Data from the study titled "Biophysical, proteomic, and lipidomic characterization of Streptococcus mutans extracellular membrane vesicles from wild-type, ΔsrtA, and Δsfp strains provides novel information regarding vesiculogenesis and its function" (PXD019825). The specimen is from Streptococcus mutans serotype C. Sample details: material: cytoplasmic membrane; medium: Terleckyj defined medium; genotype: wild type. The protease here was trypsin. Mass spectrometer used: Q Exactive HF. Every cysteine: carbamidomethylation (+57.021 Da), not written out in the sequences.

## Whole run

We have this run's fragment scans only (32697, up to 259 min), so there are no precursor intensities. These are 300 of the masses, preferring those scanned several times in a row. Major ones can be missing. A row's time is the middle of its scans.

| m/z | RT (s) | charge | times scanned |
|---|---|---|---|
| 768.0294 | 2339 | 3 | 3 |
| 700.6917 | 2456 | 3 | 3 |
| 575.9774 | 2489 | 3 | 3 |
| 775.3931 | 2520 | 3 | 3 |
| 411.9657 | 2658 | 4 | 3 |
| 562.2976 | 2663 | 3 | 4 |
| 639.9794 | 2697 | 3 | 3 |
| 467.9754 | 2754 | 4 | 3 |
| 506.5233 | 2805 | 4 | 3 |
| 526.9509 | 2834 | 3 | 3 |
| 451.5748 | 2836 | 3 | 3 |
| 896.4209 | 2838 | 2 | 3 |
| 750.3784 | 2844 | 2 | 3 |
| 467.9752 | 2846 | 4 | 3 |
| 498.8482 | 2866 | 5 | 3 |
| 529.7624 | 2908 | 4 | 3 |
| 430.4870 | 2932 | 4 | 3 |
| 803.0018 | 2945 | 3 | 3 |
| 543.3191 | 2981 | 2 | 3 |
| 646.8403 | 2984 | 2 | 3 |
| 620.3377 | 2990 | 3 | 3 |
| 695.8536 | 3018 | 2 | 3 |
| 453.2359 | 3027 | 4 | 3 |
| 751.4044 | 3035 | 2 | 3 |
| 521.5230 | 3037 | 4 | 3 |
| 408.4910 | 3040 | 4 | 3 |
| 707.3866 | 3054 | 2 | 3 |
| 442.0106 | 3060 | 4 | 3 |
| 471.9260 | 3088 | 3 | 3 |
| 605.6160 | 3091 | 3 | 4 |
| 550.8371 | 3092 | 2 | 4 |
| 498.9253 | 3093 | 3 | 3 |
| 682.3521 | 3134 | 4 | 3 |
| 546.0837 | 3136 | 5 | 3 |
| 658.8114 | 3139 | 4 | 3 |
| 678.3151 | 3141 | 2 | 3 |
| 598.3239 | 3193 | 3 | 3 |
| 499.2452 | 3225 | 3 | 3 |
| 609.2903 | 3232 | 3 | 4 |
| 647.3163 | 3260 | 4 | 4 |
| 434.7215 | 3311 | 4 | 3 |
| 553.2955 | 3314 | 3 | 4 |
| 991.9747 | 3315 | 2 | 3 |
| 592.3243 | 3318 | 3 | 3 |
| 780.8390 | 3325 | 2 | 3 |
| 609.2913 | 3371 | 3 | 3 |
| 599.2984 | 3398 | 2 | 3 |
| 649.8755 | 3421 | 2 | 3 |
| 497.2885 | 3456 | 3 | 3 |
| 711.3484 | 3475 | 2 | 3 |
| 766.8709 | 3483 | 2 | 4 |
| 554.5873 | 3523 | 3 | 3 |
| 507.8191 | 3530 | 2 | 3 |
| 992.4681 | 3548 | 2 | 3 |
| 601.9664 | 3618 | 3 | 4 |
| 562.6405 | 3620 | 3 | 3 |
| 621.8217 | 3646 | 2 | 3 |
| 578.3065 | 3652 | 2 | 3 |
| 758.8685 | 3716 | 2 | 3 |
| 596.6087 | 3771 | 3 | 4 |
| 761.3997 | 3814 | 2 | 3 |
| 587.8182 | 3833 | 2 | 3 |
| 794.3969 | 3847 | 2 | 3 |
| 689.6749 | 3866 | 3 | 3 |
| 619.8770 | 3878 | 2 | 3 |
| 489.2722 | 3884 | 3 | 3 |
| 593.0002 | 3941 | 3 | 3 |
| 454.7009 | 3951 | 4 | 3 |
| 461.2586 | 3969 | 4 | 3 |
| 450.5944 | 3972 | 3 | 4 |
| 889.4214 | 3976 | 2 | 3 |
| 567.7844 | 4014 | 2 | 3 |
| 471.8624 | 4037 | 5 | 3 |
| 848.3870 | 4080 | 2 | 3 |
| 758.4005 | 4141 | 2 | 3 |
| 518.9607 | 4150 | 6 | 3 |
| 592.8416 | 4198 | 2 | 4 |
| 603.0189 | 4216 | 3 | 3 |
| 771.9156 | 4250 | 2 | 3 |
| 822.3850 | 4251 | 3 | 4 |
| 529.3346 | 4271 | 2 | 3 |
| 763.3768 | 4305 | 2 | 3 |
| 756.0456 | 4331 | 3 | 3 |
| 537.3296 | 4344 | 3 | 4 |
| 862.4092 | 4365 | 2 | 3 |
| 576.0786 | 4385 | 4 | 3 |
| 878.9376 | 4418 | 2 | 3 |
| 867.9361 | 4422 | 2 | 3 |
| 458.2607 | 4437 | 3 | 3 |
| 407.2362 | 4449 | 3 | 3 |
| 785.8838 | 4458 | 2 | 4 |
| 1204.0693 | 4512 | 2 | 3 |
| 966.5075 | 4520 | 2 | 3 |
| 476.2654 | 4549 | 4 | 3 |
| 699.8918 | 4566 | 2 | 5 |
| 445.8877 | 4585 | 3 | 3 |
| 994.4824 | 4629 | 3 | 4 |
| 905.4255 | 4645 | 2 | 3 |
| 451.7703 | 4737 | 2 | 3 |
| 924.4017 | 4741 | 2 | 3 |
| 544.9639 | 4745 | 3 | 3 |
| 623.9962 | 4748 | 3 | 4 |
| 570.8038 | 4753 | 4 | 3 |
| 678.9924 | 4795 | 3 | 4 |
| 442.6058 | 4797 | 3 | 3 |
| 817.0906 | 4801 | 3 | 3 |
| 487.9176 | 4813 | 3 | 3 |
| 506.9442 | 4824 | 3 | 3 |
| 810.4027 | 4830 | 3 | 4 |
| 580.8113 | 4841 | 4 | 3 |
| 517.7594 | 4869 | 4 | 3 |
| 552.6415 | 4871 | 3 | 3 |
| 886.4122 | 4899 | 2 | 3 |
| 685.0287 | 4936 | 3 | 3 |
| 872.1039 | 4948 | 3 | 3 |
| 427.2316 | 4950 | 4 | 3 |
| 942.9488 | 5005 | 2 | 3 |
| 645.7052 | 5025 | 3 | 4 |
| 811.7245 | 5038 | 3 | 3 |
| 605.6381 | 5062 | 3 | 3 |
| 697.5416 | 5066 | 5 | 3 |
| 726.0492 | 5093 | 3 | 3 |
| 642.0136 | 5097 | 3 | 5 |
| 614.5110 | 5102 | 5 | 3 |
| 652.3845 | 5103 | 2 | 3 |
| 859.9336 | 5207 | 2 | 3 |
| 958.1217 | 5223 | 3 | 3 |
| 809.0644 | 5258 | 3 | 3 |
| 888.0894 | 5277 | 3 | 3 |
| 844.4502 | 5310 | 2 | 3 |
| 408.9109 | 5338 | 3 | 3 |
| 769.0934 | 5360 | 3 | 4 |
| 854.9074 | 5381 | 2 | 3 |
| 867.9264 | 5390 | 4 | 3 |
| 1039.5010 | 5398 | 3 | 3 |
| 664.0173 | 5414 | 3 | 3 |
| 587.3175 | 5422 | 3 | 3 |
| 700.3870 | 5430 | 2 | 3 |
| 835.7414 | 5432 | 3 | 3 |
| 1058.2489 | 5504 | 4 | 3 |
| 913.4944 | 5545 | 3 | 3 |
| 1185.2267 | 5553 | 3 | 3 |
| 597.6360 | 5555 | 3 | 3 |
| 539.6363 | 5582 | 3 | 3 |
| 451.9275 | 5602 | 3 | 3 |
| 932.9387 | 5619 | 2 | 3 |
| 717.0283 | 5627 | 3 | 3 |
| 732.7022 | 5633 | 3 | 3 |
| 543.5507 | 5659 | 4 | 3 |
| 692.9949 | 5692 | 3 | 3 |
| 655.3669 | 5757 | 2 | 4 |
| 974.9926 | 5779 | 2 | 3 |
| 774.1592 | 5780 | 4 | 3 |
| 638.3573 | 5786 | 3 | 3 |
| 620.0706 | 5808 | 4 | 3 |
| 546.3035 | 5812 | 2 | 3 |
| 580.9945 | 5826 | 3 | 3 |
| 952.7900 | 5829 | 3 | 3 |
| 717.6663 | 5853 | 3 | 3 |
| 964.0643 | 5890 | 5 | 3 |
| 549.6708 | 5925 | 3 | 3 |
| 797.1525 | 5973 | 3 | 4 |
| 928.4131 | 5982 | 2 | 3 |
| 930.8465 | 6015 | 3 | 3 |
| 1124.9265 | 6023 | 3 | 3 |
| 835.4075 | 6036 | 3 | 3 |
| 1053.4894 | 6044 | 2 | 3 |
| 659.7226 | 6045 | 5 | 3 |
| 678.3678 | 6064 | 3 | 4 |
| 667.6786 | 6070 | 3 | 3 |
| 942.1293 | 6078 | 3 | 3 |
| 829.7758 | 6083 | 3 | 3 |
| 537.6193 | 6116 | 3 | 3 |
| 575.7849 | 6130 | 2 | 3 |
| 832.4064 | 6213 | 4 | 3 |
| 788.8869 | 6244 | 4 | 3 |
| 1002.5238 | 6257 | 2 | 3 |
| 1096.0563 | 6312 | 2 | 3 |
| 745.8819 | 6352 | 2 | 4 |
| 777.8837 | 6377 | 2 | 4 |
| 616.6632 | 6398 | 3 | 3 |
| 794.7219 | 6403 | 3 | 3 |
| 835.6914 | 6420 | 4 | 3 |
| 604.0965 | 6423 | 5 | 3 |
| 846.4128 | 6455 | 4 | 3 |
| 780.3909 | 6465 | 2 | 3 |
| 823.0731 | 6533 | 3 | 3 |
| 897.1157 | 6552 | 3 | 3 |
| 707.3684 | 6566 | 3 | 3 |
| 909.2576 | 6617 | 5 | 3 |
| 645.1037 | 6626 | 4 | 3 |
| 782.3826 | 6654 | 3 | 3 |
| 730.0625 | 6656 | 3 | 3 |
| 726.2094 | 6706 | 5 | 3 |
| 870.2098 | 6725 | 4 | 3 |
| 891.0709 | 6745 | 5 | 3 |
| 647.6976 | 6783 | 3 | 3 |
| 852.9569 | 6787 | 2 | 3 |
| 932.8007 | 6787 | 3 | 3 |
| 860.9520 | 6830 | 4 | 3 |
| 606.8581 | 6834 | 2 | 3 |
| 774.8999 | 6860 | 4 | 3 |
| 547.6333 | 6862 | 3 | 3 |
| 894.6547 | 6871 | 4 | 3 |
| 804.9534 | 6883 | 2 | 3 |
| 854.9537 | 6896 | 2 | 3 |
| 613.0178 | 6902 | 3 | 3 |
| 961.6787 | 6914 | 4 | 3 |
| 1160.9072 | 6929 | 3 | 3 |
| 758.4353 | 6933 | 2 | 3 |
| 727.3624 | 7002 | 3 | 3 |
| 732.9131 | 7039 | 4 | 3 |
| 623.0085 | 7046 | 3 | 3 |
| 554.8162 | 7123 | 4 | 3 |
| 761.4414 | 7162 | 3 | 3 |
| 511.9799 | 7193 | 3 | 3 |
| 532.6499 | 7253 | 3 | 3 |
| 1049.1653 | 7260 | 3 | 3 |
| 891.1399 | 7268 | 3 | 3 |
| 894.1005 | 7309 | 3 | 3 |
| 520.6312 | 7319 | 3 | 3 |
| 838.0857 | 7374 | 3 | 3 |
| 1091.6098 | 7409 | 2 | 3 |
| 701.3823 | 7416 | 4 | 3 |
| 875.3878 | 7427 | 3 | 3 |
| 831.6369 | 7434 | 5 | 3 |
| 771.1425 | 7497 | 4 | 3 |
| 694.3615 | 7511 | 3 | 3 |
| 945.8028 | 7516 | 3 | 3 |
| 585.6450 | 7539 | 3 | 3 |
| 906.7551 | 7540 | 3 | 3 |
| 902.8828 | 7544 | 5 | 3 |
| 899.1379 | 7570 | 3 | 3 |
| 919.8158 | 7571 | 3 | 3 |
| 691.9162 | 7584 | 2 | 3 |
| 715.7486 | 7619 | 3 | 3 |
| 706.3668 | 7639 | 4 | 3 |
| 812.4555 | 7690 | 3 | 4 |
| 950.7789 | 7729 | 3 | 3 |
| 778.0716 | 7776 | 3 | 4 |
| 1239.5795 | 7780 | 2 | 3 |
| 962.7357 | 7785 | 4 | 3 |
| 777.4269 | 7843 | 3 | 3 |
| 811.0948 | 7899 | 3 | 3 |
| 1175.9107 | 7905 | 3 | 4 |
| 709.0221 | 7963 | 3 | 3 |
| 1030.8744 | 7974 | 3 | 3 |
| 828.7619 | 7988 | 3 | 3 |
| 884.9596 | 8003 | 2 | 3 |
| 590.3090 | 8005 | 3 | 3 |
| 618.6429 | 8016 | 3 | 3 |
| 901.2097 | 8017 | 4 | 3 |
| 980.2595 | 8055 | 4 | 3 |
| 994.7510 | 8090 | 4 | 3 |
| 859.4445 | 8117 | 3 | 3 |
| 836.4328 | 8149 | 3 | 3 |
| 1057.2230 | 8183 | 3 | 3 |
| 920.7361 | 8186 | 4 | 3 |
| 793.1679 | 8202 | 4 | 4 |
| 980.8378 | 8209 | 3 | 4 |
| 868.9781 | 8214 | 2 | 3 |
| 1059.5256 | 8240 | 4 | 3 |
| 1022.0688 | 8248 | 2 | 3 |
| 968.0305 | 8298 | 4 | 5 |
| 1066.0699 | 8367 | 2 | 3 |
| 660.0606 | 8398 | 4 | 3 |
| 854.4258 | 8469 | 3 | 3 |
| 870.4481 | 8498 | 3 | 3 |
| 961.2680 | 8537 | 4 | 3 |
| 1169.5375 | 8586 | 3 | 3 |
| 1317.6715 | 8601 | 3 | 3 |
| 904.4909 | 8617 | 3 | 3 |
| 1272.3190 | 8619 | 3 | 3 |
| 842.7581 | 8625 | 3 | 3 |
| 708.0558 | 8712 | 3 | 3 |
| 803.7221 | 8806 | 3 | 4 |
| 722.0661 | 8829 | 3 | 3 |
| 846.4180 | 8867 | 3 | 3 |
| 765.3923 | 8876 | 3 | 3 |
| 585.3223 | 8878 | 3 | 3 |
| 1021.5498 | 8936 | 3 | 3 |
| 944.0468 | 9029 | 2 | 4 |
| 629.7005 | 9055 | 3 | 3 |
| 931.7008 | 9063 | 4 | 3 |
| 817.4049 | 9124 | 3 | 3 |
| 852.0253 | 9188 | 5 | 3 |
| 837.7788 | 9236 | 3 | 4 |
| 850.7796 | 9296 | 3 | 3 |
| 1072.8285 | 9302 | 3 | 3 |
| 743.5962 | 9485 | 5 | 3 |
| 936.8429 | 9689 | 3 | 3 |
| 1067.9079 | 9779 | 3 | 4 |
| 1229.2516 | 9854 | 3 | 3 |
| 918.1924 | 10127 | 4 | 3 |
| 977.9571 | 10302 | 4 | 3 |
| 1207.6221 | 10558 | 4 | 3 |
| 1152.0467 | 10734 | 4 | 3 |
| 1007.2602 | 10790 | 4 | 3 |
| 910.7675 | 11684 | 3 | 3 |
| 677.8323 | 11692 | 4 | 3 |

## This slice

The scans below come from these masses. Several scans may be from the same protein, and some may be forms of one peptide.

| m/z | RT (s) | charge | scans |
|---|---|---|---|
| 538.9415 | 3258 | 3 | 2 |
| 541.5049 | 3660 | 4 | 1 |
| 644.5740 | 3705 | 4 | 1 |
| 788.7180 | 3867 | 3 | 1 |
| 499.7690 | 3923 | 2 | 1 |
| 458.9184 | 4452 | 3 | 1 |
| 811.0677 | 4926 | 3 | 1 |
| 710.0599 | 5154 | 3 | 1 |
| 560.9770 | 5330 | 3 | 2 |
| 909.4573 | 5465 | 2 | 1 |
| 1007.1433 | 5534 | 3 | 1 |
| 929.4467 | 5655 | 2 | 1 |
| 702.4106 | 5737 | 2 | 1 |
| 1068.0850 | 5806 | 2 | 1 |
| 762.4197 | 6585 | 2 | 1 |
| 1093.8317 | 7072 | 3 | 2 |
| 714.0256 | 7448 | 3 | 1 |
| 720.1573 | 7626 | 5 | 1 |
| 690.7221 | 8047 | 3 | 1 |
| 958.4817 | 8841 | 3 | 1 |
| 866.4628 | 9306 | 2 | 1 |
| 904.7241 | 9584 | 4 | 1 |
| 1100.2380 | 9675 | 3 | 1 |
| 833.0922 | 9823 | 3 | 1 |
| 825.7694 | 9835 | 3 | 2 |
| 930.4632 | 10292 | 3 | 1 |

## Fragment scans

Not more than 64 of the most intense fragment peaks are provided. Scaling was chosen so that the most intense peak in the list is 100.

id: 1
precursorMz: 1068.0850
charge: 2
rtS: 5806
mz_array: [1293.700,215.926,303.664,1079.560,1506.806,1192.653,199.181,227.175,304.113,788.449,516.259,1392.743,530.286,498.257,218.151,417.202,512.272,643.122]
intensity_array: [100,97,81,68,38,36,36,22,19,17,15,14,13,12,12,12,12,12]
Proposed peptide: ILTSDVNVTLYQTNELLAK
How sure: 90%
Also possible: none close
From: Uncharacterized protein (Q9ZA55)
Annotated peaks:
a2	199.181
y2	218.151
b2	227.175
internal TSD	304.113
b5-18	512.272
b5	530.286
y7	788.449
y9	1079.560
y10	1192.653
y11	1293.700
y13	1506.806

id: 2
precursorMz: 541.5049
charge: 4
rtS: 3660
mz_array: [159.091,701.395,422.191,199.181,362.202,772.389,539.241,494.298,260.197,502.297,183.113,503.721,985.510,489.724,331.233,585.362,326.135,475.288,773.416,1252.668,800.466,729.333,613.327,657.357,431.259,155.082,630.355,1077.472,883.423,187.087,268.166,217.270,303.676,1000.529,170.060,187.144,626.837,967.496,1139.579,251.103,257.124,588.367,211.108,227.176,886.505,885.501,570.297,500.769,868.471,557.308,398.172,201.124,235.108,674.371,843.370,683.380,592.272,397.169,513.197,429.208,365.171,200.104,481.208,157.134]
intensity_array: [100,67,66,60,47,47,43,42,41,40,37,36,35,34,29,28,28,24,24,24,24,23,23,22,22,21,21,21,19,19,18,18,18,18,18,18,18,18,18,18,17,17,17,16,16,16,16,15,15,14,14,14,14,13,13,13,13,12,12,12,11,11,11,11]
Proposed peptide: KGQDYHNYAWQN[Deamidated]YYALK
How sure: 90%
Also possible: none close
From: Glutathione biosynthesis bifunctional protein GshAB (gshAB, Q8DW15)
Annotated peaks:
imm W	159.091
y2	260.197
y3	331.233
b6^2	365.171
internal YYA	398.172
b7^2	422.191
b4	429.208
y4	494.298
b8^2	503.721
internal N[Deamidated]YYA	513.197
b9^2	539.241
b5	592.272
y5	657.357
b6	729.333
y6	772.389
b7	843.370
y7-17	883.423
b9	1077.472

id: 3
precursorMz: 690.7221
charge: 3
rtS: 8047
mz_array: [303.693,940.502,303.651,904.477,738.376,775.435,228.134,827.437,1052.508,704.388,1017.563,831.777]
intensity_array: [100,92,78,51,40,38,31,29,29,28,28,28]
Proposed peptide: LPKENSASLIIEAMEALIK
How sure: 90%
Also possible: none close
From: Glutathione biosynthesis bifunctional protein GshAB (gshAB, Q8DW15)
Annotated peaks:
y6	704.388
y7	775.435
b8	827.437
y8	904.477
b9	940.502
y9	1017.563

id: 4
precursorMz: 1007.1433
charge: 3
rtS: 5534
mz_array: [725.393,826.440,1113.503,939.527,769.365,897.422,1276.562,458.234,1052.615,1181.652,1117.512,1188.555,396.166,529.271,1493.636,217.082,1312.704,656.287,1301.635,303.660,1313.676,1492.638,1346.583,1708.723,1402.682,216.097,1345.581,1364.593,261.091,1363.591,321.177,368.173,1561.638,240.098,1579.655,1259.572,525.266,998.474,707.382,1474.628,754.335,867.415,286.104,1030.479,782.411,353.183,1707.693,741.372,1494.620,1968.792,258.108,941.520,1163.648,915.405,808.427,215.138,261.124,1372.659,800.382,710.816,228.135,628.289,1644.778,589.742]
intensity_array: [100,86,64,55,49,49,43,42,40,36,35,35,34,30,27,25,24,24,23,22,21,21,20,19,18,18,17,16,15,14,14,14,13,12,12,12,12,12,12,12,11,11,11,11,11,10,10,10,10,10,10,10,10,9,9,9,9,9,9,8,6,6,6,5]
Proposed peptide: [Gln->pyro-Glu]-QFHPYIQTDYSESQMELITPVAHSSK
How sure: 99%
Also possible: none close
From: Glutathione biosynthesis bifunctional protein GshAB (gshAB, Q8DW15)
Annotated peaks:
internal IT	215.138
internal SQ	216.097
internal TD	217.082
internal ME	261.091
internal PY	261.124
y3	321.177
a3	368.173
b3	396.166
y4	458.234
y5	529.271
a5	628.289
b5	656.287
y7-18	707.382
y7	725.393
a6	741.372
b6	769.365
y8-18	808.427
y8	826.440
b7	897.422
y9	939.527
b8	998.474
y10	1052.615
b9	1113.503
y20-17^2	1117.512
y11-18	1163.648
y11	1181.652
b10	1276.562
y12	1312.704
b11-18	1345.581
b11-17	1346.583
b11	1363.591
b11 13C	1364.593
y24-17^2	1372.659
b12-18	1474.628
b12	1492.638
b12 13C	1493.636
b13	1579.655

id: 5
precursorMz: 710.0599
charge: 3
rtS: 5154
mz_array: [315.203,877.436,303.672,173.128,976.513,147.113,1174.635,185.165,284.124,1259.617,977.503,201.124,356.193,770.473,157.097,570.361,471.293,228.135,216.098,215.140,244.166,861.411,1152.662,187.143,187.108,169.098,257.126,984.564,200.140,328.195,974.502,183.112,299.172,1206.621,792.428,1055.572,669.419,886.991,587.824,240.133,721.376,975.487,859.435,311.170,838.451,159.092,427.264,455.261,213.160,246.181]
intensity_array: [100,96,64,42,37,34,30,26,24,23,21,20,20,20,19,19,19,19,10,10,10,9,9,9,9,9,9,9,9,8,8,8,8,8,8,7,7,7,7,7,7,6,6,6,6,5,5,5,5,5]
Proposed peptide: VGAGAVVVSDVPADVTVVGVPAK with a sodium ion in place of a proton (+21.982 Da); the site is not settled
How sure: 90%
Also possible: none close
From: Serine acetyltransferase (cysE, A0AAX1K2D5)
Annotated peaks:
y1	147.113
b2	157.097
internal PA	169.098
internal VS	187.108
a3	200.140
y2-17	201.124
b3	228.135
internal GAGA	257.126
internal PAD	284.124
internal AGAV	299.172
y3	315.203
a5	328.195
b5	356.193
a6	427.264
b6	455.261
y5	471.293
y6	570.361
y8	770.473
b10-18	859.435
b10	877.436
y18^2	886.991
b11	976.513
y10	984.564
y12	1152.662
b14	1259.617

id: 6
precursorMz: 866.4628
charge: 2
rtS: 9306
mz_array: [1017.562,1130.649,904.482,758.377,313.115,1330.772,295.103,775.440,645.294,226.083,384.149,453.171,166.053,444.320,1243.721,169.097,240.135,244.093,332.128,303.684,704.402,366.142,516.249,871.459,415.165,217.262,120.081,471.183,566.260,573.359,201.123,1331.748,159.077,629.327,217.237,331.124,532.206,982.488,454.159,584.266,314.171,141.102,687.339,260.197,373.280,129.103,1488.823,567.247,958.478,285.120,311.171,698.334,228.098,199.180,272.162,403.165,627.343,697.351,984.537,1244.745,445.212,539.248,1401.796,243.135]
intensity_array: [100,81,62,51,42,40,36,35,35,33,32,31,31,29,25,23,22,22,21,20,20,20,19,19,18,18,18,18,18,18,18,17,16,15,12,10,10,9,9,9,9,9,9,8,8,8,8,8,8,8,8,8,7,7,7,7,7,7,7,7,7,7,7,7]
Relative to scan 3, this peptide measures about 338.23 Da lighter. Recurring here: that scan's y6, y7, y8 and y9.
Proposed peptide: ENSASLIIEAMEALIK
How sure: 99%
Also possible: none close
From: Glutathione biosynthesis bifunctional protein GshAB (gshAB, Q8DW15)
Annotated peaks:
y1-18	129.103
internal SA	159.077
internal SL	201.123
b2-18	226.083
internal IE	243.135
b2	244.093
y2	260.197
internal ASL	272.162
b3-18	313.115
internal IEA	314.171
b3	331.124
internal EAM	332.128
y3	373.280
b4-18	384.149
internal AMEA	403.165
y4	444.320
internal IEAM	445.212
b5-18	471.183
y5	573.359
b6-18	584.266
b7-18	697.351
b7-17	698.334
y6	704.402
y7	775.440
y8	904.482
y9	1017.562
y10	1130.649
y11	1243.721
y12	1330.772
y13	1401.796
y14	1488.823

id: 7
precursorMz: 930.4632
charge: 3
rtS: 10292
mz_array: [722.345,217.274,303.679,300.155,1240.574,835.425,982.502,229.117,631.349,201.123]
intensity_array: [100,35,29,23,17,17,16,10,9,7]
Proposed peptide: ALDIAFIEDYSVLVEEFIPGTEYR
How sure: 90%
Also possible: none close
From: Glutathione biosynthesis bifunctional protein GshAB (gshAB, Q8DW15)
Annotated peaks:
internal LD-28	201.123
internal LD	229.117
b3	300.155
b6	631.349
y6	722.345
y7	835.425
y8	982.502
y10	1240.574

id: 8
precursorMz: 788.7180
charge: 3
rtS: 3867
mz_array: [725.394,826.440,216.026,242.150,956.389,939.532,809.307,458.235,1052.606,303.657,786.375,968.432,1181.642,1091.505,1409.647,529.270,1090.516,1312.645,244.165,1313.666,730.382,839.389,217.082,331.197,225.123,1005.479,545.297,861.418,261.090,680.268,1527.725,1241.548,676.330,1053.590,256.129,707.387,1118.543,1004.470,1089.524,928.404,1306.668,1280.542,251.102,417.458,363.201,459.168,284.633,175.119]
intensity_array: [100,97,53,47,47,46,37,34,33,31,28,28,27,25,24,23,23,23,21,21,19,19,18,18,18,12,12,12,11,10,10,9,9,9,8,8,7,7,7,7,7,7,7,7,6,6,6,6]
Relative to scan 4, this peptide measures about 655.28 Da lighter. Recurring here: that scan's y4, y5, y7, y8, y9, y10 and y11. Shifted by that mass: scan 4's b7 to 242.150 (b2 here).
Proposed peptide: IQTDYSESQMELITPVAHSSK
How sure: 90%
Also possible: none close
From: Glutathione biosynthesis bifunctional protein GshAB (gshAB, Q8DW15)
Annotated peaks:
internal TD	217.082
b2-17	225.123
b2	242.150
internal YS	251.102
internal ME	261.090
y7^2	363.201
y4	458.235
y5	529.270
y7-18	707.387
y7	725.394
y8	826.440
y9	939.532
y10	1052.606
y11	1181.642

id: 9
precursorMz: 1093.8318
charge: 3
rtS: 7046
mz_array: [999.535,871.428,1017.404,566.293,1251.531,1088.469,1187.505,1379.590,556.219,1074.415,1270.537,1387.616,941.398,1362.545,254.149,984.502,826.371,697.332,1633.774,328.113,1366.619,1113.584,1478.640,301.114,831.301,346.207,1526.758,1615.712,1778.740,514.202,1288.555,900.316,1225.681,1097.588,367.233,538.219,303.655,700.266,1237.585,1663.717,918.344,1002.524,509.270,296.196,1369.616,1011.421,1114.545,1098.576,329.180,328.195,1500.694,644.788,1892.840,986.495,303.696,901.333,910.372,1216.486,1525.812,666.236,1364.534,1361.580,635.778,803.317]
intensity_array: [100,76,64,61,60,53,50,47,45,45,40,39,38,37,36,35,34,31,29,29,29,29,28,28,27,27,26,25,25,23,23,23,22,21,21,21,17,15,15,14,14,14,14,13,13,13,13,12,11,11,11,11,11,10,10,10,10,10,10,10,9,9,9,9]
Proposed peptide: unidentified

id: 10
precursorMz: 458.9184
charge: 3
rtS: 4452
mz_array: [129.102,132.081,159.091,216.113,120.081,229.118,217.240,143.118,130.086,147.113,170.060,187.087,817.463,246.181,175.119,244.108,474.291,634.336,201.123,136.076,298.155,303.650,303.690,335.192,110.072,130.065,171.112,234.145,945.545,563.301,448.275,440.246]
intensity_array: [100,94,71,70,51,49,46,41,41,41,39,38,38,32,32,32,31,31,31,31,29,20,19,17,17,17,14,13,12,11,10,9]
Proposed peptide: GWWKETIDIVK
How sure: 98%
Also possible: none close
From: Serine acetyltransferase (cysE, A0AAX1K2D5)
Annotated peaks:
y1-18	129.102
y1-17	130.086
y1	147.113
imm W	159.091
a2	216.113
b2	244.108
y2	246.181
y4	474.291
y7	817.463
y8	945.545
Another precursor seems to contribute: AVVELAGVADITSK (3+), giving b2 171.112, y2 234.145, y3 335.192, y4 448.275, y5 563.301, y6 634.336

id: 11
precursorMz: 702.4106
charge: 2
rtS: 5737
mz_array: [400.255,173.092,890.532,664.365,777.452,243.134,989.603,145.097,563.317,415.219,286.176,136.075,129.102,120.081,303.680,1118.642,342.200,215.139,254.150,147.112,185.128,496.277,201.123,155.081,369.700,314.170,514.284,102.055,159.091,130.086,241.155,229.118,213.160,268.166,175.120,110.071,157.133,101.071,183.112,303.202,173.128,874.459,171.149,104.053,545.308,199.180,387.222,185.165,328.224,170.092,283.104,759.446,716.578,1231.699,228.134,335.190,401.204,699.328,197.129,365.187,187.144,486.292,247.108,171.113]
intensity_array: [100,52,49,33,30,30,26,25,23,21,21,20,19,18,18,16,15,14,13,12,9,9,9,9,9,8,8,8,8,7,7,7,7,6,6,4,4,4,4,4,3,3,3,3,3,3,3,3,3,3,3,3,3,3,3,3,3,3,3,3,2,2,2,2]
Proposed peptide: TALEVLLTYPGVK
How sure: 99%
Also possible: none close
From: Serine acetyltransferase (cysE, A0AAX1K2D5)
Annotated peaks:
imm E	102.055
y1-18	129.102
y1-17	130.086
imm Y	136.075
a2	145.097
y1	147.112
b2-18	155.081
internal AL-28	157.133
b2	173.092
internal AL	185.128
internal VL-28	185.165
internal LT-28	187.144
internal LT-18	197.129
internal EV-28	201.123
internal VL	213.160
internal LT	215.139
internal EV	229.118
internal LE	243.134
internal PGV	254.150
b3-18	268.166
b3	286.176
y3	303.202
internal ALE	314.170
internal LLT	328.224
internal LEV	342.200
a4	387.222
y4	400.255
b4	415.219
a5	486.292
b5-18	496.277
b5	514.284
y5	563.317
y6	664.365
y7-18	759.446
y7	777.452
y8	890.532
y9	989.603
y10	1118.642

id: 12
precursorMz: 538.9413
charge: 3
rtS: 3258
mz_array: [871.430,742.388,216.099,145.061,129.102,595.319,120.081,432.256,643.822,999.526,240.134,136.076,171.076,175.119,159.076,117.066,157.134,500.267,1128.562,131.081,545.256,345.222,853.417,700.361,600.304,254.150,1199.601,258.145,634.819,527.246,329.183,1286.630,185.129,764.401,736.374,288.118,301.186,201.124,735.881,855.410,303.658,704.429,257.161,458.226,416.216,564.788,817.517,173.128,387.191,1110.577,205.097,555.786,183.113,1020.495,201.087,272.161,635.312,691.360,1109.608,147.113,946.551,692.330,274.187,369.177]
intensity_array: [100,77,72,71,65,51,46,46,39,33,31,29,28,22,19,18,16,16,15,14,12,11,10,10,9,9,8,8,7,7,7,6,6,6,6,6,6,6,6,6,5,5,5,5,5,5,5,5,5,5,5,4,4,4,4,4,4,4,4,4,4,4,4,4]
Proposed peptide: SGALSAEKEFYSAVR
How sure: 99%
Also possible: none close
From: Glutathione biosynthesis bifunctional protein GshAB (gshAB, Q8DW15)
Annotated peaks:
a2	117.066
imm F	120.081
internal SA-28	131.081
imm Y	136.076
b2	145.061
internal AL-28	157.134
internal SA	159.076
internal LS-28	173.128
y1	175.119
internal LS-18	183.113
internal AL	185.129
internal AE	201.087
internal LS	201.124
b3	216.099
internal EK-18	240.134
internal ALS-18	254.150
y2-17	257.161
internal EK	258.145
internal ALS	272.161
y2	274.187
internal SAE	288.118
a4	301.186
b4	329.183
y3	345.222
b5	416.216
y4	432.256
internal AEKE	458.226
y8^2	500.267
y9-18^2	555.786
y9^2	564.788
y5	595.319
y10^2	600.304
y11-18^2	634.819
y11-17^2	635.312
y11^2	643.822
y12-18^2	691.360
y12^2	700.361
y13^2	735.881
y6	742.388
y14^2	764.401
y7-18	853.417
b9-18	855.410
y7	871.430
y8	999.526
b10	1020.495
y9	1128.562
y10	1199.601
y11	1286.630

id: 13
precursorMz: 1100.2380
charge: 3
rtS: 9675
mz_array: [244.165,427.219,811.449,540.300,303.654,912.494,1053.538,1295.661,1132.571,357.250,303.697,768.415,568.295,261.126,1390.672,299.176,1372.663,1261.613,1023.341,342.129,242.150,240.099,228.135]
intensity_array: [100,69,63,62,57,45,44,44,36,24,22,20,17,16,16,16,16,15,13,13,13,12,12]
Proposed peptide: SPLELIDLGDIELLM[Oxidation]LQQEGYTPEDILPK
How sure: 90%
Also possible: none close
From: a variant or close relative of Glutathione biosynthesis bifunctional protein GshAB (gshAB, Q8DW15)
Annotated peaks:
internal LQ	242.150
y2	244.165
internal LM[Oxidation]	261.126
internal PED	342.129
y3	357.250
b4	427.219
b5	540.300
internal PEDIL	568.295
b7	768.415
y7	811.449
y8	912.494
b10	1053.538
y10	1132.571
y11	1261.613
b12	1295.661
y12-17	1372.663

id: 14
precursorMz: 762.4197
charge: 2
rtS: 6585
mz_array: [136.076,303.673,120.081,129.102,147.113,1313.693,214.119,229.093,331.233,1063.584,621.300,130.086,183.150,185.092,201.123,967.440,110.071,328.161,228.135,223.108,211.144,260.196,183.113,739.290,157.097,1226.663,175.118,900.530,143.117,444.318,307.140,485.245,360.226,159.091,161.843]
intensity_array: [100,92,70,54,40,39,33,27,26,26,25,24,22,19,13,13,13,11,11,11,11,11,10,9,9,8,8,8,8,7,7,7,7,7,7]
Proposed peptide: LPSYYDDLLIAIK
How sure: 99%
Also possible: none close
From: Glutathione biosynthesis bifunctional protein GshAB (gshAB, Q8DW15)
Annotated peaks:
y1-18	129.102
y1-17	130.086
imm Y	136.076
y1	147.113
internal PS-28	157.097
a2	183.150
internal PS	185.092
b2	211.144
y2	260.196
y3	331.233
y4	444.318
y8	900.530
b8	967.440
y10	1226.663
y11	1313.693

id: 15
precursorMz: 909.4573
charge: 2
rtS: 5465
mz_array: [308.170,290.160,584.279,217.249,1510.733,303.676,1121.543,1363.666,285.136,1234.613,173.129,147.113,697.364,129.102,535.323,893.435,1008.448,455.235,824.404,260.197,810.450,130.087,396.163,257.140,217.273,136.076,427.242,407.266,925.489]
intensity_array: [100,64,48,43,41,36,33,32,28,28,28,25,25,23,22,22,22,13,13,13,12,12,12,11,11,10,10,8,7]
Proposed peptide: GIHFEILDENDQFLK
How sure: 99%
Also possible: none close
From: Glutathione biosynthesis bifunctional protein GshAB (gshAB, Q8DW15)
Annotated peaks:
y1-18	129.102
y1-17	130.087
y1	147.113
y2	260.197
b3-18	290.160
b3	308.170
y3	407.266
a4	427.242
b4	455.235
y4	535.323
b5	584.279
b6	697.364
b7	810.450
y13^2	824.404
y7	893.435
b8	925.489
y8	1008.448
y9	1121.543
y10	1234.613
y11	1363.666
y12	1510.733

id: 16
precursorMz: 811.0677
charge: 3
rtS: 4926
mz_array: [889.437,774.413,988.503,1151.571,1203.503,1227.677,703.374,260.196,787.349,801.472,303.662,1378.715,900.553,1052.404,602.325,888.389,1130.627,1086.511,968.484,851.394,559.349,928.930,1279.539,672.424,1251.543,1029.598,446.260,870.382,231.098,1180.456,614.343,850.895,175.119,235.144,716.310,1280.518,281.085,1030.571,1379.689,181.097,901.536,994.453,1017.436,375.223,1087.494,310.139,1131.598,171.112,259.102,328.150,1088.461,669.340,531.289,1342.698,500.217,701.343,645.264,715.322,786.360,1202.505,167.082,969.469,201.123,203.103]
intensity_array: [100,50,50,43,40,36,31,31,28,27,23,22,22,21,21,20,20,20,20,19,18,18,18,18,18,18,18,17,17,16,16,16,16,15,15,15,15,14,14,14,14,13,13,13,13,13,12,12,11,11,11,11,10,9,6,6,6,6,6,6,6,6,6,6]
Proposed peptide: no confident match

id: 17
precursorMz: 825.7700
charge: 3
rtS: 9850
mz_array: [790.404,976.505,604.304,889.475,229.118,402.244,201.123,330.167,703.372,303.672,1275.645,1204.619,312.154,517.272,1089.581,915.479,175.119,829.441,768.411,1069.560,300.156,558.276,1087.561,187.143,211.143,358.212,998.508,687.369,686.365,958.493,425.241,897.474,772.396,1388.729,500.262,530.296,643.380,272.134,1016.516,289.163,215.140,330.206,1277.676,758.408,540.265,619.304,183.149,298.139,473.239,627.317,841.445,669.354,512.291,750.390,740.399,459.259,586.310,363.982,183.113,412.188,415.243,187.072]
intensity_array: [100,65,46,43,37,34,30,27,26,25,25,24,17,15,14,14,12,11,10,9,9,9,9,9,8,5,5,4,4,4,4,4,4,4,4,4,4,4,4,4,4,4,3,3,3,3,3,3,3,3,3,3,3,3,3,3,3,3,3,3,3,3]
Proposed peptide: VETIDPLFTAIADLSVSVSDLNR
How sure: 99%
Also possible: none close
From: Uncharacterized protein (Q9ZA55)
Annotated peaks:
y1	175.119
internal PL-28	183.149
internal AD	187.072
internal TI-28	187.143
a2	201.123
internal PL	211.143
internal TI	215.140
b2	229.118
y2-17	272.134
y2	289.163
internal IAD	300.156
b3-18	312.154
b3	330.167
internal PLF	358.212
y3	402.244
b4-18	425.241
internal PLFT	459.259
internal DPLF	473.239
y4	517.272
internal PLFTA	530.296
b5-18	540.265
b5	558.276
y5	604.304
internal PLFTAI	643.380
y13-17^2	686.365
y6	703.372
b7-18	750.390
b7	768.411
y7-18	772.396
y7	790.404
y8	889.475
b8-18	897.474
b8	915.479
y9-18	958.493
y9	976.505
b9-18	998.508
b9	1016.516
b10-18	1069.560
b10	1087.561
y10	1089.581
y11	1204.619
y12	1275.645
y13	1388.729

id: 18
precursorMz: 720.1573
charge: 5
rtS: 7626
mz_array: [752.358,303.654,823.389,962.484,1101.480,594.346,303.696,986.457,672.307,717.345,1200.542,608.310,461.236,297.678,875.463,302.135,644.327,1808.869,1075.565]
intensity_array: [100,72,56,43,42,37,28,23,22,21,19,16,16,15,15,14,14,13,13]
Proposed peptide: NSHLGYVNTDDIKVPFDSLENYISSIEHYVK
How sure: 60%
Also possible: none close
From: Glutathione biosynthesis bifunctional protein GshAB (gshAB, Q8DW15), if the peptide is right
Annotated peaks:
b6	672.307
y7	875.463
y8	962.484
b9	986.457
y9	1075.565
b10	1101.480

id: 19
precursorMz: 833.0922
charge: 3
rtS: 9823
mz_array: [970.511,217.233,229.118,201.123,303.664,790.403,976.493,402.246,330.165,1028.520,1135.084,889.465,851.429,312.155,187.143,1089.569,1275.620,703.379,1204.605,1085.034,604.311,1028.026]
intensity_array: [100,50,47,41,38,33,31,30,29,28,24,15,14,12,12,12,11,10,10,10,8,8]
Against scan 17, the neutral mass is about 21.97 Da heavier. Shared peaks include scan 17's b3, y3, y5, y6, y8, y9, y10 and y11.
Proposed peptide: VETIDPLFTAIADLSVSVSDLNR and a sodium ion in place of a proton (+21.982 Da), position not fixed by the fragments
How sure: 90%
Also possible: none close
From: Uncharacterized protein (Q9ZA55)
Annotated peaks:
a2	201.123
b2	229.118
b3-18	312.155
b3	330.165
y3	402.246
y5	604.311
y6	703.379
b7	790.403
y8	889.465
y9	976.493
y19^2	1028.026
y10	1089.569
y21^2	1135.084
y11	1204.605

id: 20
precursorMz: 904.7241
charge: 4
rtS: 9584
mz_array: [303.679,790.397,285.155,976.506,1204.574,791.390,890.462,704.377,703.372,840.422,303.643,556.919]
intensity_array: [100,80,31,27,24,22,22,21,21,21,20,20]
Proposed peptide: ANVLVEDVN[Deamidated]GKVETIDPLFTAIADLSVSVSDLNR with an M+1 precursor
How sure: 55%
Also possible: none close
From: Uncharacterized protein (Q9ZA55), if the peptide is right
Annotated peaks:
b3	285.155
y6	703.372
y6 13C	704.377
y7	790.397
b16-18^2	840.422
y9	976.506

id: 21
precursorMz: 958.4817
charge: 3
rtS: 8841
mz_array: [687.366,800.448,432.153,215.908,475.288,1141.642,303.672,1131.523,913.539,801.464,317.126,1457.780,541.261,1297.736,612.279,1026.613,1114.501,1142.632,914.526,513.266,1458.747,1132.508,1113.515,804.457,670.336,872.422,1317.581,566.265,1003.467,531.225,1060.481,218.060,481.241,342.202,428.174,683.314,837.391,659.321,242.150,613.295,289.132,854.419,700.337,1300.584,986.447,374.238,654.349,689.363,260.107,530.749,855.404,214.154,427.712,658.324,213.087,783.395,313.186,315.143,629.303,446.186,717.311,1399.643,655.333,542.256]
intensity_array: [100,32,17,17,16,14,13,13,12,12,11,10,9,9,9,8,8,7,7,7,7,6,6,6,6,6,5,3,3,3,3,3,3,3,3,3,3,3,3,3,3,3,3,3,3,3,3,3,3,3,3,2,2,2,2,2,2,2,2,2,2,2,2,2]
Proposed peptide: QLAANMATAMGAWVCGVDLIIPDTNLK
How sure: 99%
Also possible: none close
From: Glutathione biosynthesis bifunctional protein GshAB (gshAB, Q8DW15)
Annotated peaks:
internal PD	213.087
a2	214.154
internal CG	218.060
b2	242.150
internal VC	260.107
b3	313.186
internal GAW	315.143
internal ANM	317.126
internal DLI	342.202
y3	374.238
internal PDTN	428.174
internal CGVD	432.153
internal WVC	446.186
y4	475.288
b5-17	481.241
internal PDTNL	541.261
b6-17	612.279
b6	629.303
y6-17	670.336
b7-17	683.314
y6	687.366
b7	700.337
b8-18	783.395
y7	800.448
b9-18	854.419
b9-17	855.404
b9	872.422
y8	913.539
b10-17	986.447
b10	1003.467
y9	1026.613
b11	1060.481
b12-18	1113.515
b12-17	1114.501
b12	1131.523
y10	1141.642
y12	1297.736
b13-17	1300.584
b14-17	1399.643
y13	1457.780

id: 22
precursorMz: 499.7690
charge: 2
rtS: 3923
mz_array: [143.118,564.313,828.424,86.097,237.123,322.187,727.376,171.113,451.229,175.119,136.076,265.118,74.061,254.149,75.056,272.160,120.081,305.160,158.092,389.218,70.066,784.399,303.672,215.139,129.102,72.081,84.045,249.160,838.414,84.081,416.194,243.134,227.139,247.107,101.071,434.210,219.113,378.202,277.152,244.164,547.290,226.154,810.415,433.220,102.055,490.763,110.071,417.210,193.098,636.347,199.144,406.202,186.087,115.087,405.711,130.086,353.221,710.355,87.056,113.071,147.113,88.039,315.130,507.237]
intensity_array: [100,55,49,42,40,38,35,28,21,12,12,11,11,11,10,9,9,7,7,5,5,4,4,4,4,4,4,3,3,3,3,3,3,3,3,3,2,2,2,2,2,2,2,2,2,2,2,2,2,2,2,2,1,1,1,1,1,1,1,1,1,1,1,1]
Proposed peptide: GITYLEFR
How sure: 99%
Also possible: none close
From: Glutathione biosynthesis bifunctional protein GshAB (gshAB, Q8DW15)
Annotated peaks:
imm T	74.061
imm E-18	84.045
imm L/I	86.097
imm E	102.055
imm F	120.081
imm Y	136.076
a2	143.118
y1-17	158.092
b2	171.113
y1	175.119
internal IT	215.139
internal TY-28	237.123
internal LE	243.134
a3	244.164
internal TY-18	247.107
internal YL-28	249.160
b3-18	254.149
internal TY	265.118
b3	272.160
internal YL	277.152
y2-17	305.160
y2	322.187
internal ITY	378.202
y6-18^2	405.711
y6-17^2	406.202
b4-18	417.210
y3-18	433.220
y3	451.229
precursor-18^2	490.763
y4-17	547.290
y4	564.313
y5-17	710.355
y5	727.376
y6-18	810.415
y6	828.424

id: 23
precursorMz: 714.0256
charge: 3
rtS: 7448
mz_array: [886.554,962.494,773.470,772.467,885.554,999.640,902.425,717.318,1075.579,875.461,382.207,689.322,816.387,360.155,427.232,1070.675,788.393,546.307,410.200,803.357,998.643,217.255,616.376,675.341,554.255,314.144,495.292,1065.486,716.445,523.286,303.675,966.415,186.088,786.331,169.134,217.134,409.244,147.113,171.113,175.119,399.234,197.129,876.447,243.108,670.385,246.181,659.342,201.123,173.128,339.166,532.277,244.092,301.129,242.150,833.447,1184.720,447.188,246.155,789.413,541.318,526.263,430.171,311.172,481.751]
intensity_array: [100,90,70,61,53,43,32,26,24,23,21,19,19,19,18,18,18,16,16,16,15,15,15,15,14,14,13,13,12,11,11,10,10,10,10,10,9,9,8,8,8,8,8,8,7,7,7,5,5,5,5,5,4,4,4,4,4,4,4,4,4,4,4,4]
Proposed peptide: VPFDSLENYISSIEHYVK
How sure: 99%
Also possible: none close
From: Glutathione biosynthesis bifunctional protein GshAB (gshAB, Q8DW15)
Annotated peaks:
y1	147.113
a2	169.134
b2	197.129
y2	246.181
internal PFD	360.155
y3	409.244
internal EHY	430.171
internal PFDS	447.188
y8^2	481.751
y4	546.307
b6	659.342
y5	675.341
b7	788.393
y7	875.461
b8	902.425
y8	962.494
b9	1065.486
y9	1075.579
Another precursor seems to contribute: LGANAILGVSIAVAR (2+), giving b2 171.113, y1 175.119, b3 242.150, y2 246.155, b5 427.232, y6 616.376, y8 772.467, y9 885.554

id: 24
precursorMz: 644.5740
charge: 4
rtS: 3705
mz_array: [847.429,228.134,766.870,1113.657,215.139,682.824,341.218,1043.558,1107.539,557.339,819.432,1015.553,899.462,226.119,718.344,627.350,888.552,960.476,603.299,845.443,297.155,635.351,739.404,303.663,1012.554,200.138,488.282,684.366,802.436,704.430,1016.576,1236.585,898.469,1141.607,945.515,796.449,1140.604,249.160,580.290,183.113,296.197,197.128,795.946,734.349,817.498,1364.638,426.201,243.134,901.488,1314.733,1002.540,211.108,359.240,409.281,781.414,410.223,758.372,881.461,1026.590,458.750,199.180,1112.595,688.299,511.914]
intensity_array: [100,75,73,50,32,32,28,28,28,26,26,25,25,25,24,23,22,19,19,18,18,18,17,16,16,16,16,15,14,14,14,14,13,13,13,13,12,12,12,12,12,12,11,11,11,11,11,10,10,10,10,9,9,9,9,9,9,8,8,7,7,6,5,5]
Proposed peptide: ILREN[Deamidated]GYPVPAGAEFDNKDEALR
How sure: 95%
Also possible: none close
From: Glutathione biosynthesis bifunctional protein GshAB (gshAB, Q8DW15)
Annotated peaks:
a2	199.180
internal PAG	226.119
internal PAGA	297.155
y3	359.240
internal PAGAE	426.201
y4	488.282
b5	627.350
y12^2	682.824
b6	684.366
y13^2	718.344
y14^2	766.870
a7	819.432
y7	845.443
b7	847.429
y8	960.476
a9	1015.553
b9	1043.558
y9	1107.539
b10	1140.604
b10 13C	1141.607
y10	1236.585
y12	1364.638

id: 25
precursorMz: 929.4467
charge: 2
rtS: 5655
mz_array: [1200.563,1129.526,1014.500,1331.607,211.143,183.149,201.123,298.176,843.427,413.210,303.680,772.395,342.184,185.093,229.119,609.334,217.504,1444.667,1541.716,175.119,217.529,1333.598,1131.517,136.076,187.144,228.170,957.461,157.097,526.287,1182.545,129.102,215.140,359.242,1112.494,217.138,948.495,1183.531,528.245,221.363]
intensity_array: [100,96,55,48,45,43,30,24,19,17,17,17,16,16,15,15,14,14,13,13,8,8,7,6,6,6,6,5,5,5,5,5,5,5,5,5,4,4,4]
Proposed peptide: no reliable match

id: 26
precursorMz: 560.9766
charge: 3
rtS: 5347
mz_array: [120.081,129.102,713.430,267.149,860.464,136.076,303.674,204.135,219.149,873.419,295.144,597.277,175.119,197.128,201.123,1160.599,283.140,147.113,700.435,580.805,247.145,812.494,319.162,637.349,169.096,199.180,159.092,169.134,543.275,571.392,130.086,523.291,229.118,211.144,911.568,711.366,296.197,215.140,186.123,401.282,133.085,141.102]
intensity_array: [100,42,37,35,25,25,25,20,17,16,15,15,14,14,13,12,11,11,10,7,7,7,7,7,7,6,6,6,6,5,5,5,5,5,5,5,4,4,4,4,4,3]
Proposed peptide: FFILDGKCEAVLLR
How sure: 99%
Also possible: none close
From: Glutathione biosynthesis bifunctional protein GshAB (gshAB, Q8DW15)
Annotated peaks:
imm F	120.081
y1	175.119
internal GK	186.123
internal LD-28	201.123
internal LD	229.118
a2	267.149
b2	295.144
y3	401.282
y9^2	523.291
y5	571.392
y10^2	580.805
y11^2	637.349
y6	700.435
y7	860.464
y10	1160.599

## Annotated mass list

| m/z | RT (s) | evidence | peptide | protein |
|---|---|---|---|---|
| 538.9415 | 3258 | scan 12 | SGALSAEKEFYSAVR | gshAB |
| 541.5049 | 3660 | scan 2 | KGQDYHNYAWQN[Deamidated]YYALK | gshAB |
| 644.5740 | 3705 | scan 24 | ILREN[Deamidated]GYPVPAGAEFDNKDEALR | gshAB |
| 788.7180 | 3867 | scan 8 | IQTDYSESQMELITPVAHSSK | gshAB |
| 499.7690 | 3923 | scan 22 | GITYLEFR | gshAB |
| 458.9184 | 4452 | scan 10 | GWWKETIDIVK | cysE |
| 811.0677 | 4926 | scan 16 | unassigned | - |
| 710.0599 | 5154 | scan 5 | VGAGAVVVSDVPADVTVVGVPAK with a sodium ion in place of a proton (+21.982 Da); the site is not settled | cysE |
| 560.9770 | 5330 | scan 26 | FFILDGKCEAVLLR | gshAB |
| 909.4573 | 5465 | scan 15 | GIHFEILDENDQFLK | gshAB |
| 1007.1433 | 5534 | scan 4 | [Gln->pyro-Glu]-QFHPYIQTDYSESQMELITPVAHSSK | gshAB |
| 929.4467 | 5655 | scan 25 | unassigned | - |
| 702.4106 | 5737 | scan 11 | TALEVLLTYPGVK | cysE |
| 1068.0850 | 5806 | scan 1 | ILTSDVNVTLYQTNELLAK | Uncharacterized protein (Q9ZA55) |
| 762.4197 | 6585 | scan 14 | LPSYYDDLLIAIK | gshAB |
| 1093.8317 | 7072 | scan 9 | unassigned | - |
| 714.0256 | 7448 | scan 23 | VPFDSLENYISSIEHYVK | gshAB |
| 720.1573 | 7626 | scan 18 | NSHLGYVNTDDIKVPFDSLENYISSIEHYVK (uncertain) | gshAB, if the peptide is right |
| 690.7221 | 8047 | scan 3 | LPKENSASLIIEAMEALIK | gshAB |
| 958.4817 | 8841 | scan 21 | QLAANMATAMGAWVCGVDLIIPDTNLK | gshAB |
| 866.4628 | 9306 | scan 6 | ENSASLIIEAMEALIK | gshAB |
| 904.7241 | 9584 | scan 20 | ANVLVEDVN[Deamidated]GKVETIDPLFTAIADLSVSVSDLNR with an M+1 precursor (uncertain) | Uncharacterized protein (Q9ZA55), if the peptide is right |
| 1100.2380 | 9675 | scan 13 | SPLELIDLGDIELLM[Oxidation]LQQEGYTPEDILPK | a variant or close relative of gshAB |
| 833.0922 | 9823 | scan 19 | VETIDPLFTAIADLSVSVSDLNR and a sodium ion in place of a proton (+21.982 Da), position not fixed by the fragments | Uncharacterized protein (Q9ZA55) |
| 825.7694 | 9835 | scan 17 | VETIDPLFTAIADLSVSVSDLNR | Uncharacterized protein (Q9ZA55) |
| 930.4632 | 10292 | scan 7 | ALDIAFIEDYSVLVEEFIPGTEYR | gshAB |

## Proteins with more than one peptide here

- Scans 1, 17 and 19: 2 peptides of Uncharacterized protein (Q9ZA55). These scans cover residues 40-58 and 70-92 of its 131 residues. Scan 20 may belong here too.
- Scans 2, 3, 4, 6, 7, 8, 12, 13, 14, 15, 21, 22, 23, 24 and 26: 15 peptides of Glutathione biosynthesis bifunctional protein GshAB (gshAB, Q8DW15) or of its close relatives. Scan 18 may belong here too.
- Scans 5, 10 and 11: 3 peptides of Serine acetyltransferase (cysE, A0AAX1K2D5). These scans cover residues 2-12, 20-32 and 143-165 of its 205 residues.